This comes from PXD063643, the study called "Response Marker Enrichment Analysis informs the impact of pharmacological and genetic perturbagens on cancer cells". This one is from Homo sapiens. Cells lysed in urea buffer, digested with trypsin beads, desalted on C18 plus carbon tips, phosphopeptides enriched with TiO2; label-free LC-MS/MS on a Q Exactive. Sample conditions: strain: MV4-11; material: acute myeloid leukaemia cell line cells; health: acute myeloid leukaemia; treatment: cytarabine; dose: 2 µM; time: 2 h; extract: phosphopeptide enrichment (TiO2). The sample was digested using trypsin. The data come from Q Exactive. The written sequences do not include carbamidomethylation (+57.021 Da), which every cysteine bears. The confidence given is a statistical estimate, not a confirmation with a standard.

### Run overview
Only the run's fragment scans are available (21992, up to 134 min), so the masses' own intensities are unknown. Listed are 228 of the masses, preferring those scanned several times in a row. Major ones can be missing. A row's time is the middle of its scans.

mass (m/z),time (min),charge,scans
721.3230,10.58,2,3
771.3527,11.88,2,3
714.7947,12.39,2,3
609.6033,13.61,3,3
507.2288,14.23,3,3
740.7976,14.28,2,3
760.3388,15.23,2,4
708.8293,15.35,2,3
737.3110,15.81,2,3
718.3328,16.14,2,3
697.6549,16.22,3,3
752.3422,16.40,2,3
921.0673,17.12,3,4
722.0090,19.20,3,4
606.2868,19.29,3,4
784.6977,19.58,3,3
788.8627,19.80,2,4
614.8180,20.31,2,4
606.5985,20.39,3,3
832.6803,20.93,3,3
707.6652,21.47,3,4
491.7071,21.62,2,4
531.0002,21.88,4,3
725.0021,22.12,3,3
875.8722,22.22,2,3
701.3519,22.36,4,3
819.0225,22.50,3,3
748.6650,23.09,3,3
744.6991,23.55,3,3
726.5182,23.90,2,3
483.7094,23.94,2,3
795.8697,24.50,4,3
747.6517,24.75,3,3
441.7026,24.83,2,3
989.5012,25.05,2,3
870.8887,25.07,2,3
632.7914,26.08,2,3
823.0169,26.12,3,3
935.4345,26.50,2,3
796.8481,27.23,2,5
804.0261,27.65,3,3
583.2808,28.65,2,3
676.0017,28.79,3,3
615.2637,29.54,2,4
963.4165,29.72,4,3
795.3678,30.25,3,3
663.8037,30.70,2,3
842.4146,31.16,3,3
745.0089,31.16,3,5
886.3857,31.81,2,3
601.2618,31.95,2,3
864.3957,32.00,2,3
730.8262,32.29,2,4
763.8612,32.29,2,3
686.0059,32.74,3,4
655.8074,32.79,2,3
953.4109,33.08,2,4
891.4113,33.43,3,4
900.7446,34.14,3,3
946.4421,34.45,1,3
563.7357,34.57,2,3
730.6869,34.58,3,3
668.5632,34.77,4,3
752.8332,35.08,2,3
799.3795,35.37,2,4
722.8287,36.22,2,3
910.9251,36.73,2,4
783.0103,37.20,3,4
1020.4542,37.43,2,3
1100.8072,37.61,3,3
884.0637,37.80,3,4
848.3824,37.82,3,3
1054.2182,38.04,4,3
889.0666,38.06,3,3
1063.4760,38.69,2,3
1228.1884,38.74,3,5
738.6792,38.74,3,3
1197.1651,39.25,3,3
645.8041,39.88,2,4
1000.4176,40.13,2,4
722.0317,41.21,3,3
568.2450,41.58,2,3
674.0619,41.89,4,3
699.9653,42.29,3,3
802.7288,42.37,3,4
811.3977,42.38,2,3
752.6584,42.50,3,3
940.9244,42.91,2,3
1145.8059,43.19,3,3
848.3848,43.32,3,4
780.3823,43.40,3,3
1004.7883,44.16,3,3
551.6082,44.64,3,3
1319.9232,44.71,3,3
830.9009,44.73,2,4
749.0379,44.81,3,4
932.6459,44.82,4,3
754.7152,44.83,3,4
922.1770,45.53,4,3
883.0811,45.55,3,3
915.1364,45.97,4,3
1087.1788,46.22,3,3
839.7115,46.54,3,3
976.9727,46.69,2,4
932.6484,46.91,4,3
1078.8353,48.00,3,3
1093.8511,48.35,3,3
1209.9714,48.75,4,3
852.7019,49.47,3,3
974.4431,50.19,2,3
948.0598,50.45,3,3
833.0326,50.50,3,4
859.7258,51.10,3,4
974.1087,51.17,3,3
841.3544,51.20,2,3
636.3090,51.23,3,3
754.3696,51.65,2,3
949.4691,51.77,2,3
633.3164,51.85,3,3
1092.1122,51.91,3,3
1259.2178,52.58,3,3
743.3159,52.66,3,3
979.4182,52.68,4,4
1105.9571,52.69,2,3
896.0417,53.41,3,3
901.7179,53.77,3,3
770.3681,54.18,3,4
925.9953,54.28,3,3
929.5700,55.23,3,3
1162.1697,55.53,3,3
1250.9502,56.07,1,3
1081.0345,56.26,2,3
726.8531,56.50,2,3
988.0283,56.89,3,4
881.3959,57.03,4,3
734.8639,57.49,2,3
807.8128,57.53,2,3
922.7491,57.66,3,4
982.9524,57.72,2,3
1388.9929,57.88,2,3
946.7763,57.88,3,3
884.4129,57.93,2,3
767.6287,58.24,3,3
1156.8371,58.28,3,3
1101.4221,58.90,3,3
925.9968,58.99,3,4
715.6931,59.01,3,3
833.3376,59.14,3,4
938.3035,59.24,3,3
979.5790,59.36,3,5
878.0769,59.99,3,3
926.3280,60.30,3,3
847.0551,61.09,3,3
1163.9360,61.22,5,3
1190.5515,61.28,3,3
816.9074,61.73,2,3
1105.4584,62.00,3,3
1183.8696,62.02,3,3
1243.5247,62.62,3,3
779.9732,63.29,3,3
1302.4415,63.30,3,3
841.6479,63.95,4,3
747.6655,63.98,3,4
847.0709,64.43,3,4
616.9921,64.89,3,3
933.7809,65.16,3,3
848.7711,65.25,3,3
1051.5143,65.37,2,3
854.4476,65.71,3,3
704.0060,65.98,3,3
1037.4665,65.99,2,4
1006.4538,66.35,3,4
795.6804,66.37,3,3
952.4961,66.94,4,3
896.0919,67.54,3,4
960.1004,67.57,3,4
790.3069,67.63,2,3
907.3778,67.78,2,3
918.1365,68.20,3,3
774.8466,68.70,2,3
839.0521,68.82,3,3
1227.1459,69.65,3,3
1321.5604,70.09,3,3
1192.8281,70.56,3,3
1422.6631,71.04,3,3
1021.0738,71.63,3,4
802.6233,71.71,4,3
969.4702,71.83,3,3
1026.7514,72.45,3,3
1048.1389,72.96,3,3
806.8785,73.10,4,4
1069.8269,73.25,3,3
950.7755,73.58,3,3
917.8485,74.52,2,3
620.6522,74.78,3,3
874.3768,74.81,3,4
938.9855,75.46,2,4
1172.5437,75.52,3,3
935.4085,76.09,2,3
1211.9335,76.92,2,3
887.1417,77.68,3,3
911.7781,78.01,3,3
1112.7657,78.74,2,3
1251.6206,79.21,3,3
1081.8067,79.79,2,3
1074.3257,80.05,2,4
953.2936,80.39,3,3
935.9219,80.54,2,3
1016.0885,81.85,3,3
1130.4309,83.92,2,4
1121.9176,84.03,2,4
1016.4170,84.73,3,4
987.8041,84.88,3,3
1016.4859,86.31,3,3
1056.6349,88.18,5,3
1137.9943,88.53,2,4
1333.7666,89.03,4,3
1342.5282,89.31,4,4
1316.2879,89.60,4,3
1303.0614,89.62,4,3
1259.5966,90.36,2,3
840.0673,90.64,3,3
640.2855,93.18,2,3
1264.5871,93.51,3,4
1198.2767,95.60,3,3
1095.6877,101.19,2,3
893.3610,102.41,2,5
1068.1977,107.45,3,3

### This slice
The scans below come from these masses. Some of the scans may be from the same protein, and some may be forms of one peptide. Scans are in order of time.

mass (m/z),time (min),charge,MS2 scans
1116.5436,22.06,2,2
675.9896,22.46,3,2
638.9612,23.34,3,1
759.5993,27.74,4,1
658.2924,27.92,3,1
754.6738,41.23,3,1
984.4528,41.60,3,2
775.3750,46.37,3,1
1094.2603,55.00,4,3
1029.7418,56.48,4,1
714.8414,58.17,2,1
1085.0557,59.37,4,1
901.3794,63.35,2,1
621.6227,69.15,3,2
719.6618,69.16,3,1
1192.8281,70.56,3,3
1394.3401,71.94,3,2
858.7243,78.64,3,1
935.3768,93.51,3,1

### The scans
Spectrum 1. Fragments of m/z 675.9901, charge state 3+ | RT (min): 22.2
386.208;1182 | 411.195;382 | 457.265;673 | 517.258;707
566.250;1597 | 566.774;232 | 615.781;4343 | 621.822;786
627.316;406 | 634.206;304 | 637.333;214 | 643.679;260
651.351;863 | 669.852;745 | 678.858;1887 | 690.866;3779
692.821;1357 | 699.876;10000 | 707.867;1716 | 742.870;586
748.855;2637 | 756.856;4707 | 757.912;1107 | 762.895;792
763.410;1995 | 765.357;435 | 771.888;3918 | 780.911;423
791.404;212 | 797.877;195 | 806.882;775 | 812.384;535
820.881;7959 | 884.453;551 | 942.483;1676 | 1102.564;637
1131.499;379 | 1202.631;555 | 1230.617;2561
Sequences that fit:
- RSS[Phospho]PSARPPDVPGQQPQAA: about even, 60%
- RSSPS[Phospho]ARPPDVPGQQPQAA: less likely, 15%
- RS[Phospho]SPSARPPDVPGQQPQAA: less likely, 15%
Same sequence; the site is what is uncertain.
From: E3 ubiquitin-protein ligase ZFP91 (ZFP91, Q96JP5)
Marked peaks, assuming the first:
386.208  y4
517.258  b10-98^2+
566.250  b10^2+
615.781  b11^2+
692.821  b13^2+
707.867  b14-98^2+
756.856  b14^2+
771.888  b15-98^2+
812.384  b15-17^2+
820.881  b15^2+
884.453  b17-98^2+
1131.499  b10

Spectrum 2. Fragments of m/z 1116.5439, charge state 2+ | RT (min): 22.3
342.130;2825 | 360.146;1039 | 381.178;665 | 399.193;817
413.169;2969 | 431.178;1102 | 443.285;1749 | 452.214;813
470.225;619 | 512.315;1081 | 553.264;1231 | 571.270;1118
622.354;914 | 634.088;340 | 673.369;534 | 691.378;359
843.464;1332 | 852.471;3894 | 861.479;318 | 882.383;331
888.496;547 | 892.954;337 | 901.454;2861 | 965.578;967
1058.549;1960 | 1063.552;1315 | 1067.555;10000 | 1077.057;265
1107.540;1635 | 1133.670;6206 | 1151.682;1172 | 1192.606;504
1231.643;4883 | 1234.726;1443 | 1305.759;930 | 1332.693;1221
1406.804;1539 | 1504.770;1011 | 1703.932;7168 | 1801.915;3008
Sequences that fit:
- [Acetyl]-SETAPAETATPAPVEKS[Phospho]PAKK: highly likely, 90%
From: Histone H1.5 (H1-5, P16401)
Marked peaks:
342.130  b3-18
360.146  b3
413.169  b4-18
431.178  b4
470.225  internal PAETA
512.315  y5-98
571.270  internal PAETAT
622.354  internal PAPVEK
852.471  y17-98^2+
882.383  b9-18
892.954  y17-17^2+
901.454  y17^2+
965.578  y9-98
1063.552  y9
1067.555  prec-98^2+
1107.540  prec-18^2+
1133.670  y11-98
1231.643  y11
1234.726  y12-98
1305.759  y13-98
1332.693  y12
1406.804  y14-98
1504.770  y14
1703.932  y17-98
1801.915  y17

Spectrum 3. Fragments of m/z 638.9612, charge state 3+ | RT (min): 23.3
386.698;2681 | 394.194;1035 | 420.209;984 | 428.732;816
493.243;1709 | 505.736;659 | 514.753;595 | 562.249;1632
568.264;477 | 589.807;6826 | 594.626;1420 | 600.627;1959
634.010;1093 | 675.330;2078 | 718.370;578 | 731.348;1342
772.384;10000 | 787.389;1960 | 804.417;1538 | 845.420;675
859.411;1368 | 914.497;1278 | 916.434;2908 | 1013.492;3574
Sequences that fit:
- QARPGPQS[Phospho]PGSPLEEER: highly likely, 90%
From: Putative neutrophil cytosol factor 1B (NCF1B, A6NI72) (or a close relative)
Marked peaks:
386.698  y6^2+
493.243  b5-17
562.249  y4
675.330  y5
718.370  b7-17
731.348  y14-98^2+
772.384  y6
804.417  b8-98
859.411  y7
916.434  y8
1013.492  y9

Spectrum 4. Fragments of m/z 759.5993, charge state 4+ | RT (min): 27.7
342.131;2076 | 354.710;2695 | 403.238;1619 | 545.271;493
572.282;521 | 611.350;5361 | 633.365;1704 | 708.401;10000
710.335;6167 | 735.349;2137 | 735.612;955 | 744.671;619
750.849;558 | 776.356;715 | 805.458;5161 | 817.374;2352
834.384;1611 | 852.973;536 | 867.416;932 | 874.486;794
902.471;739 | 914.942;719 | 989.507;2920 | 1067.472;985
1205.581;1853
Sequences that fit:
- HNIAGTTHSGAEKDVDVSEDS[Phospho]PPPLPER: highly likely, 90%
From: Tyrosine-protein phosphatase non-receptor type 12 (PTPN12, Q05209)
Marked peaks:
354.710  y6^2+
403.238  y7^2+
611.350  y5
708.401  y6
710.335  b14^2+
750.849  b15-18^2+
805.458  y7
817.374  b16^2+
874.486  y8-98
989.507  y9-98
1205.581  y11-98

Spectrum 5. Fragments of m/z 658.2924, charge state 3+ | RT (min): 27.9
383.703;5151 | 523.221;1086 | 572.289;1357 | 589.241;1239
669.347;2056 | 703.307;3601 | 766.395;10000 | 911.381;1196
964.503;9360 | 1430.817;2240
Sequences that fit:
- YS[Phospho]PSNGPPQPTPPPHYR as its M+1 isotope: about even, 55%
- YSPS[Phospho]NGPPQPTPPPHYR as its M+1 isotope: less likely, 15%
- YSPSN[Deamidated]GPPQPT[Phospho]PPPHYR: less likely, 10%
From: Protein CBFA2T3 (CBFA2T3, O75081)
Marked peaks, assuming the first:
383.703  y6^2+
572.289  y4
669.347  y5
766.395  y6
964.503  y8

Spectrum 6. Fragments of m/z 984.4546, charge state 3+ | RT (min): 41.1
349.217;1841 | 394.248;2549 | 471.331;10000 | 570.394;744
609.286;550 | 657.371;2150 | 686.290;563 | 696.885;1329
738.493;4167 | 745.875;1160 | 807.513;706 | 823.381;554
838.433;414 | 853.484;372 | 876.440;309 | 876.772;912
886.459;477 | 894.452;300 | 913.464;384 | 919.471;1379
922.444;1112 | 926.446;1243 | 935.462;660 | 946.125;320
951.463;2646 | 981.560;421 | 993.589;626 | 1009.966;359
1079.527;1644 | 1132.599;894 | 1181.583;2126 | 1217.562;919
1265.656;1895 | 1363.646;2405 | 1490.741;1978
Sequences that fit:
- KPPAPPS[Phospho]PVQSQS[Phospho]PSTNWS[Phospho]PAVPVKK: more likely than not, 80%
- KPPAPPS[Phospho]PVQS[Phospho]QSPSTNWS[Phospho]PAVPVKK: less likely, 5%
Same sequence; the site is what is uncertain.
From: Serine/arginine repetitive matrix protein 1 (SRRM1, Q8IYB3)
Marked peaks, assuming the first:
394.248  b4
471.331  y4
570.394  y5
657.371  b7-98
686.290  internal PPS[Phospho]PVQ
696.885  y13-98^2+
738.493  y7
745.875  y13^2+
807.513  y8-98
853.484  b9-98
951.463  b9
981.560  b10-98
993.589  y9-98
1079.527  b10
1363.646  b13-98
1490.741  y13

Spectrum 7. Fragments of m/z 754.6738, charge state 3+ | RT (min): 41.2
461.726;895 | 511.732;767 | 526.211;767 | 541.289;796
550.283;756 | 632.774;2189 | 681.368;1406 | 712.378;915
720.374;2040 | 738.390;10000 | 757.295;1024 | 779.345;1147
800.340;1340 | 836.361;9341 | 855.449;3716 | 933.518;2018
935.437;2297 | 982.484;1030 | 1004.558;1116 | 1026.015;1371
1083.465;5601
Sequences that fit:
- ASPAPSDSSPGEPFVGGPVSS[Phospho]PR: more likely than not, 65%
- ASPAPSDSSPGEPFVGGPVS[Phospho]SPR: less likely, 20%
Same sequence; the site is what is uncertain.
From: PH domain leucine-rich repeat-containing protein phosphatase 1 (PHLPP1, O60346)
Marked peaks, assuming the first:
526.211  y4
541.289  y11-98^2+
681.368  y7-98
738.390  y8-98
779.345  y7
800.340  b9
836.361  y8
935.437  y9
1083.465  b12

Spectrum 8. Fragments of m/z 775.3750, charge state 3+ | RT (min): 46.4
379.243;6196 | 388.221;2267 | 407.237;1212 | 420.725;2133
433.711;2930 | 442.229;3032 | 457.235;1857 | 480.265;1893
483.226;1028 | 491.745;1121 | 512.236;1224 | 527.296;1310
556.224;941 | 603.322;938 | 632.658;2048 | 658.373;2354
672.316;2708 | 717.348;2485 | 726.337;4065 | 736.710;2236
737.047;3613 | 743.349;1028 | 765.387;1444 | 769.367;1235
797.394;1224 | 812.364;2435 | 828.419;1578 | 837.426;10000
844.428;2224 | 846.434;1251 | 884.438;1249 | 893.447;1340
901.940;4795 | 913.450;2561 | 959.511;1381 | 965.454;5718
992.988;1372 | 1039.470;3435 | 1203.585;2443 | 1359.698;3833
Sequences that fit:
- QLS[Phospho]LEGSGLGVEDLKDNTPSGK: highly likely, 90%
From: Synergin gamma (SYNRG, Q9UMZ2)
Marked peaks:
388.221  y4
480.265  y9^2+
765.387  y15^2+
769.367  prec-18^3+
828.419  y8-18
837.426  y17^2+
846.434  y8
901.940  y18^2+
959.511  y9
992.988  y20-98^2+
1203.585  y11
1359.698  y13

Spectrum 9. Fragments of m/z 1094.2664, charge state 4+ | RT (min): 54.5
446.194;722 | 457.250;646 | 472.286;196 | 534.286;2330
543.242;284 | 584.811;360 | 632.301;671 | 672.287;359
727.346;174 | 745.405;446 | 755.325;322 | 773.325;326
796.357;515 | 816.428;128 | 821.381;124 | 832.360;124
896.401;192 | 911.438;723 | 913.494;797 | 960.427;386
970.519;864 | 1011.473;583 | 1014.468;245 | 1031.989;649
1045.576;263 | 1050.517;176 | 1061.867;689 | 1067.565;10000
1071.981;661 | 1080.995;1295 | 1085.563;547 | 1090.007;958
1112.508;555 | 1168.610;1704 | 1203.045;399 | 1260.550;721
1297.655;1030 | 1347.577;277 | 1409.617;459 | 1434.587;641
Sequences that fit: no reliable match

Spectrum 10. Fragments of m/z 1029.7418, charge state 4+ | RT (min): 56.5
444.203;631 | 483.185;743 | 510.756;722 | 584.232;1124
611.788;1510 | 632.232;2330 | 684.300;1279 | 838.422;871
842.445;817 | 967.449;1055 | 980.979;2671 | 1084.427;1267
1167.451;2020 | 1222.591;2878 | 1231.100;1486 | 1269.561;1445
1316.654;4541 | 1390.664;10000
Sequences that fit:
- VRS[Phospho]PSSCMVTVTVTATSEQPHIYIPAPASELDSSSTTK as its M+1 isotope: less likely, 35%
- VRSPSS[Phospho]CMVTVTVTATSEQPHIYIPAPASELDSSSTTK as its M+1 isotope: less likely, 10%
- VRSPS[Phospho]SCMVTVTVTATSEQPHIYIPAPASELDSSSTTK as its M+1 isotope: less likely, 10%
Same sequence; the site is what is uncertain.
From: Zinc finger protein 185 (ZNF185, O15231), if the peptide is right
Marked peaks, assuming the first:
444.203  b8-98^2+
584.232  b10-18^2+
611.788  y12^2+
684.300  b12-18^2+
838.422  y8
967.449  y9
1084.427  b9
1167.451  b10-18
1222.591  y12
1390.664  y14

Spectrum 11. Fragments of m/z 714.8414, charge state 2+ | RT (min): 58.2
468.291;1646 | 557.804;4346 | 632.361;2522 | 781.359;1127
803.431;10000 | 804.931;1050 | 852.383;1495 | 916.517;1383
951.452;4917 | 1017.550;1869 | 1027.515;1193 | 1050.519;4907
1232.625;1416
Sequences that fit:
- S[Phospho]FPTLPTLTESR: highly likely, 90%
From: Runt-related transcription factor 3 (RUNX3, Q13761)
Marked peaks:
557.804  y10^2+
803.431  y7
916.517  y8
1017.550  y9

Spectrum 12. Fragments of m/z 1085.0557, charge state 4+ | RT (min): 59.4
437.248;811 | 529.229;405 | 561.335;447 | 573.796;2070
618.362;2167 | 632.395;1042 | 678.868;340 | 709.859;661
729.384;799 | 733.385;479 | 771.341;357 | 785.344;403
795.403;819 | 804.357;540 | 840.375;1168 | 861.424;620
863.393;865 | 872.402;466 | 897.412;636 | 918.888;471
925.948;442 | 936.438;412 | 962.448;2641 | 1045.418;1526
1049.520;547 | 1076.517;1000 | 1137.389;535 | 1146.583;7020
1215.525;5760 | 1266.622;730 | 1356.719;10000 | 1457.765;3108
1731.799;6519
Sequences that fit:
- LCVLVLM[Oxidation]LLHTVVS[Phospho]FSSNQGGGGLGLETLPALEEGLTREE as its M+2 isotope: less likely, 15%
- LCVLVLM[Oxidation]LLHT[Phospho]VVSFSSNQGGGGLGLETLPALEEGLTREE as its M+2 isotope: less likely, 10%
- LCVLVLM[Oxidation]LLHTVVSFS[Phospho]SNQGGGGLGLETLPALEEGLTREE as its M+2 isotope: less likely, 10%
- LCVLVLM[Oxidation]LLHTVVSFSS[Phospho]NQGGGGLGLETLPALEEGLTREE as its M+2 isotope: less likely, 10%
Same sequence; the site is what is uncertain.
From: NALCN channel auxiliary factor 2 (NALF2, O75949), if the peptide is right
Marked peaks, assuming the first:
573.796  y10^2+
678.868  y12^2+
729.384  y13^2+
962.448  y8
1049.520  y21^2+
1146.583  y10
1356.719  y12
1457.765  y13

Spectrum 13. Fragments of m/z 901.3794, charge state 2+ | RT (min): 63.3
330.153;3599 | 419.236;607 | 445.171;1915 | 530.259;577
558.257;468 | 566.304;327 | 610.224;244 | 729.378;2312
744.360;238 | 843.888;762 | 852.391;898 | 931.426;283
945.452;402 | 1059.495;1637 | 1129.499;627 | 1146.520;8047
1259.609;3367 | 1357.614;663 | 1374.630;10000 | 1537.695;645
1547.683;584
Sequences that fit:
- S[Phospho]PYDISNTDYFFPR: almost certain, 99%
From: Interleukin-6 receptor subunit alpha (IL6R, P08887)
Marked peaks:
419.236  y3
445.171  b4-98
558.257  b5-98
566.304  y4
729.378  y5
852.391  prec-98^2+
945.452  y7
1059.495  y8
1129.499  y9-17
1146.520  y9
1259.609  y10
1357.614  y11-17
1374.630  y11
1537.695  y12

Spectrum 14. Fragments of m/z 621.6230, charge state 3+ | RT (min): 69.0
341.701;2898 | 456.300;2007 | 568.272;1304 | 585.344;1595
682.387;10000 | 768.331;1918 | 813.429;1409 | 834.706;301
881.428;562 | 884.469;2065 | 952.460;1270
Sequences that fit:
- S[Phospho]MPNLQDIAMPELAPR: highly likely, 90%
From: DENN domain-containing protein 3 (DENND3, A2RUS2)
Marked peaks:
341.701  y6^2+
456.300  y4
568.272  internal PNLQD
585.344  y5
682.387  y6
768.331  b7-98
813.429  y7
881.428  b8-98
884.469  y8
952.460  b9-98

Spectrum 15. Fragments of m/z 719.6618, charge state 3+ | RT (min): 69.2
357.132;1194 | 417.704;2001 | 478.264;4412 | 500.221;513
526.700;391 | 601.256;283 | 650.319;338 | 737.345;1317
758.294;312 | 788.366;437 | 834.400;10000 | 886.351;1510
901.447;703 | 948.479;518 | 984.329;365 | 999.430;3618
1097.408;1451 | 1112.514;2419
Sequences that fit:
- GS[Phospho]VHS[Phospho]LDAGLLLPSGDPFSK: highly likely, 90%
From: Rab GTPase-binding effector protein 1 (RABEP1, Q15276)
Marked peaks:
417.704  y8^2+
478.264  y4
500.221  b10-98^2+
650.319  y6
737.345  y7
758.294  b7-98
834.400  y8
886.351  b9-98
984.329  b9
999.430  b10-98
1097.408  b10
1112.514  b11-98

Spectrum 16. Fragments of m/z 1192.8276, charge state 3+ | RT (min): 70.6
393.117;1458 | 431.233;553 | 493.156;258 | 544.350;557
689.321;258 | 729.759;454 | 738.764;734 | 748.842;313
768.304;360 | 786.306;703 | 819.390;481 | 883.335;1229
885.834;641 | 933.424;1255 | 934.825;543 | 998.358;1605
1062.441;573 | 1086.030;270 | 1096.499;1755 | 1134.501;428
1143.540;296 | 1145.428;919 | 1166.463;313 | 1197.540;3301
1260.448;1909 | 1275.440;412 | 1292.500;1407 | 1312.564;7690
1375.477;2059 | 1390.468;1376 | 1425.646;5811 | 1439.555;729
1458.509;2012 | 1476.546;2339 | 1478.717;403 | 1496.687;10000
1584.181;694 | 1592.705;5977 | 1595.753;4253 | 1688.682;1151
Sequences that fit:
- S[Phospho]PQPPAEEDEDDFDDTLVAIDTYNCDLHFK: almost certain, 99%
From: Heterogeneous nuclear ribonucleoprotein U-like protein 1 (HNRNPUL1, Q9BUJ2)
Marked peaks:
393.117  b3
493.156  internal DDFD
689.321  b7-98
748.842  y12^2+
819.390  y6
933.424  y7
1062.441  b10-98
1096.499  y8
1197.540  y9
1275.440  b11
1292.500  b12-98
1312.564  y10
1390.468  b12
1425.646  y11
1439.555  b13-98
1496.687  y12
1584.181  y27-17^2+
1595.753  y13

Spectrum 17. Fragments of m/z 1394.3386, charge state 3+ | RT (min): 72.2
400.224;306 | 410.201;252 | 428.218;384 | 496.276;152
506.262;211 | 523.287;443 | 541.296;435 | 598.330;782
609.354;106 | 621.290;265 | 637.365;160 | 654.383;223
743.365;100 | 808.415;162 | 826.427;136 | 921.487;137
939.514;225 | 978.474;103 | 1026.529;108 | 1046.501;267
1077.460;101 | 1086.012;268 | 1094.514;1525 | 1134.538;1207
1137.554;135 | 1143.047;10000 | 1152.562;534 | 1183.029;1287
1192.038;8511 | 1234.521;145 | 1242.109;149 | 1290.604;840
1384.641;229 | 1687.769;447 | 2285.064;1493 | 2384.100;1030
Sequences that fit:
- EALNIIGDISTSTVSTPVPPPVDDTWLQSASSHS[Phospho]PTPQR: about even, 45%
- EALNIIGDISTSTVSTPVPPPVDDTWLQSASS[Phospho]HSPTPQR: less likely, 20%
- EALNIIGDISTSTVSTPVPPPVDDTWLQSAS[Phospho]SHSPTPQR: less likely, 20%
Same sequence; the site is what is uncertain.
From: Dynamin-2 (DNM2, P50570)
Marked peaks, assuming the first:
400.224  y3
410.201  b4-18
428.218  b4
506.262  internal PPPVD
523.287  b5-18
541.296  b5
598.330  y5
621.290  internal PPPVDD
654.383  b6
808.415  b8-18
826.427  b8
939.514  b9
978.474  y9-98
1094.514  y20-98^2+
1143.047  y21-98^2+
1183.029  y21-18^2+
1192.038  y21^2+
1234.521  y11
2285.064  y21-98

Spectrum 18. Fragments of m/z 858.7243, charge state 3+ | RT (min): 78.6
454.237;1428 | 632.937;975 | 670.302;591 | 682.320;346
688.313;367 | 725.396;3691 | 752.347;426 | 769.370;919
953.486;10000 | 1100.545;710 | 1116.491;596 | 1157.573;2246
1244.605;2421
Sequences that fit:
- QTEVETVM[Oxidation]S[Phospho]EVSGFPMPQLDPR as its M+1 isotope: more likely than not, 65%
- QTEVET[Phospho]VM[Oxidation]SEVSGFPMPQLDPR as its M+1 isotope: less likely, 10%
- QT[Phospho]EVETVM[Oxidation]SEVSGFPMPQLDPR as its M+1 isotope: less likely, 10%
Same sequence; the site is what is uncertain.
From: Bystin (BYSL, Q13895)
Marked peaks, assuming the first:
670.302  b6-18
682.320  internal PMPQLD
688.313  b6
725.396  y6
769.370  b7-18
953.486  y8
1100.545  y9
1157.573  y10
1244.605  y11

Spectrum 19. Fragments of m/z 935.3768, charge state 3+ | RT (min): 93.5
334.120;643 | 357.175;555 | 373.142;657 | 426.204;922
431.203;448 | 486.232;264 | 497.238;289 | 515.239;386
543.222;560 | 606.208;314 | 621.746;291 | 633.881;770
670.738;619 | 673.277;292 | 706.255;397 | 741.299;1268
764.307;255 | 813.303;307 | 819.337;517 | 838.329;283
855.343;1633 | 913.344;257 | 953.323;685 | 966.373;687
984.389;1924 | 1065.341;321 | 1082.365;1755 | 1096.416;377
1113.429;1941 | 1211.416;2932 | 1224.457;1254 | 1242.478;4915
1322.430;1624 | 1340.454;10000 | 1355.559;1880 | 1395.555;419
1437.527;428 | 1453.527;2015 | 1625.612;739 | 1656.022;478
Sequences that fit:
- ALGGEDS[Phospho]ENEEELGDEAMMALDQSLA: highly likely, 90%
From: Myb-binding protein 1A (MYBBP1A, Q9BQG0)
Marked peaks:
357.175  internal LDQ
515.239  y5-18
741.299  b8-98
855.343  b9-98
953.323  b9
984.389  b10-98
1065.341  b10-17
1082.365  b10
1113.429  b11-98
1211.416  b11
1242.478  b12-98
1322.430  b12-18
1340.454  b12
1355.559  b13-98
1453.527  b13
1625.612  b15

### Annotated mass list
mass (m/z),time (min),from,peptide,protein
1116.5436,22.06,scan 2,[Acetyl]-SETAPAETATPAPVEKS[Phospho]PAKK,H1-5
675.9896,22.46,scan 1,RSS[Phospho]PSARPPDVPGQQPQAA (site uncertain),ZFP91
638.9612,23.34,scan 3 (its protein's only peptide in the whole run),QARPGPQS[Phospho]PGSPLEEER,NCF1B (or a close relative) (rests on one peptide)
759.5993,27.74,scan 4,HNIAGTTHSGAEKDVDVSEDS[Phospho]PPPLPER,PTPN12
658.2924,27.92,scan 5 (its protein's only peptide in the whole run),YS[Phospho]PSNGPPQPTPPPHYR as its M+1 isotope (modification uncertain),CBFA2T3 (rests on one peptide)
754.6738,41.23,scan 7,ASPAPSDSSPGEPFVGGPVSS[Phospho]PR (site uncertain),PHLPP1
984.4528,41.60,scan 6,KPPAPPS[Phospho]PVQSQS[Phospho]PSTNWS[Phospho]PAVPVKK (site uncertain),SRRM1
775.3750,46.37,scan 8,QLS[Phospho]LEGSGLGVEDLKDNTPSGK,SYNRG
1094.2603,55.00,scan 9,unknown,-
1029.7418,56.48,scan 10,VRS[Phospho]PSSCMVTVTVTATSEQPHIYIPAPASELDSSSTTK as its M+1 isotope (only a guess),"ZNF185, if the peptide is right"
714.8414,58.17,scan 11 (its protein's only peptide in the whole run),S[Phospho]FPTLPTLTESR,RUNX3 (rests on one peptide)
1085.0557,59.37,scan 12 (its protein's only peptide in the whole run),LCVLVLM[Oxidation]LLHTVVS[Phospho]FSSNQGGGGLGLETLPALEEGLTREE as its M+2 isotope (only a guess),"NALF2, if the peptide is right (rests on one peptide)"
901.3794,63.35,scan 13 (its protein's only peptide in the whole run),S[Phospho]PYDISNTDYFFPR,IL6R (rests on one peptide)
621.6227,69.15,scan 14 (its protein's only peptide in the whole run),S[Phospho]MPNLQDIAMPELAPR,DENND3 (rests on one peptide)
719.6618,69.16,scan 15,GS[Phospho]VHS[Phospho]LDAGLLLPSGDPFSK,RABEP1
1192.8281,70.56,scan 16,S[Phospho]PQPPAEEDEDDFDDTLVAIDTYNCDLHFK,HNRNPUL1
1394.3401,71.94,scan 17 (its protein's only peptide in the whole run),EALNIIGDISTSTVSTPVPPPVDDTWLQSASSHS[Phospho]PTPQR (site uncertain),DNM2 (rests on one peptide)
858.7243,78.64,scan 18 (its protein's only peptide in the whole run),QTEVETVM[Oxidation]S[Phospho]EVSGFPMPQLDPR as its M+1 isotope (site uncertain),BYSL (rests on one peptide)
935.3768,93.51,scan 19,ALGGEDS[Phospho]ENEEELGDEAMMALDQSLA,MYBBP1A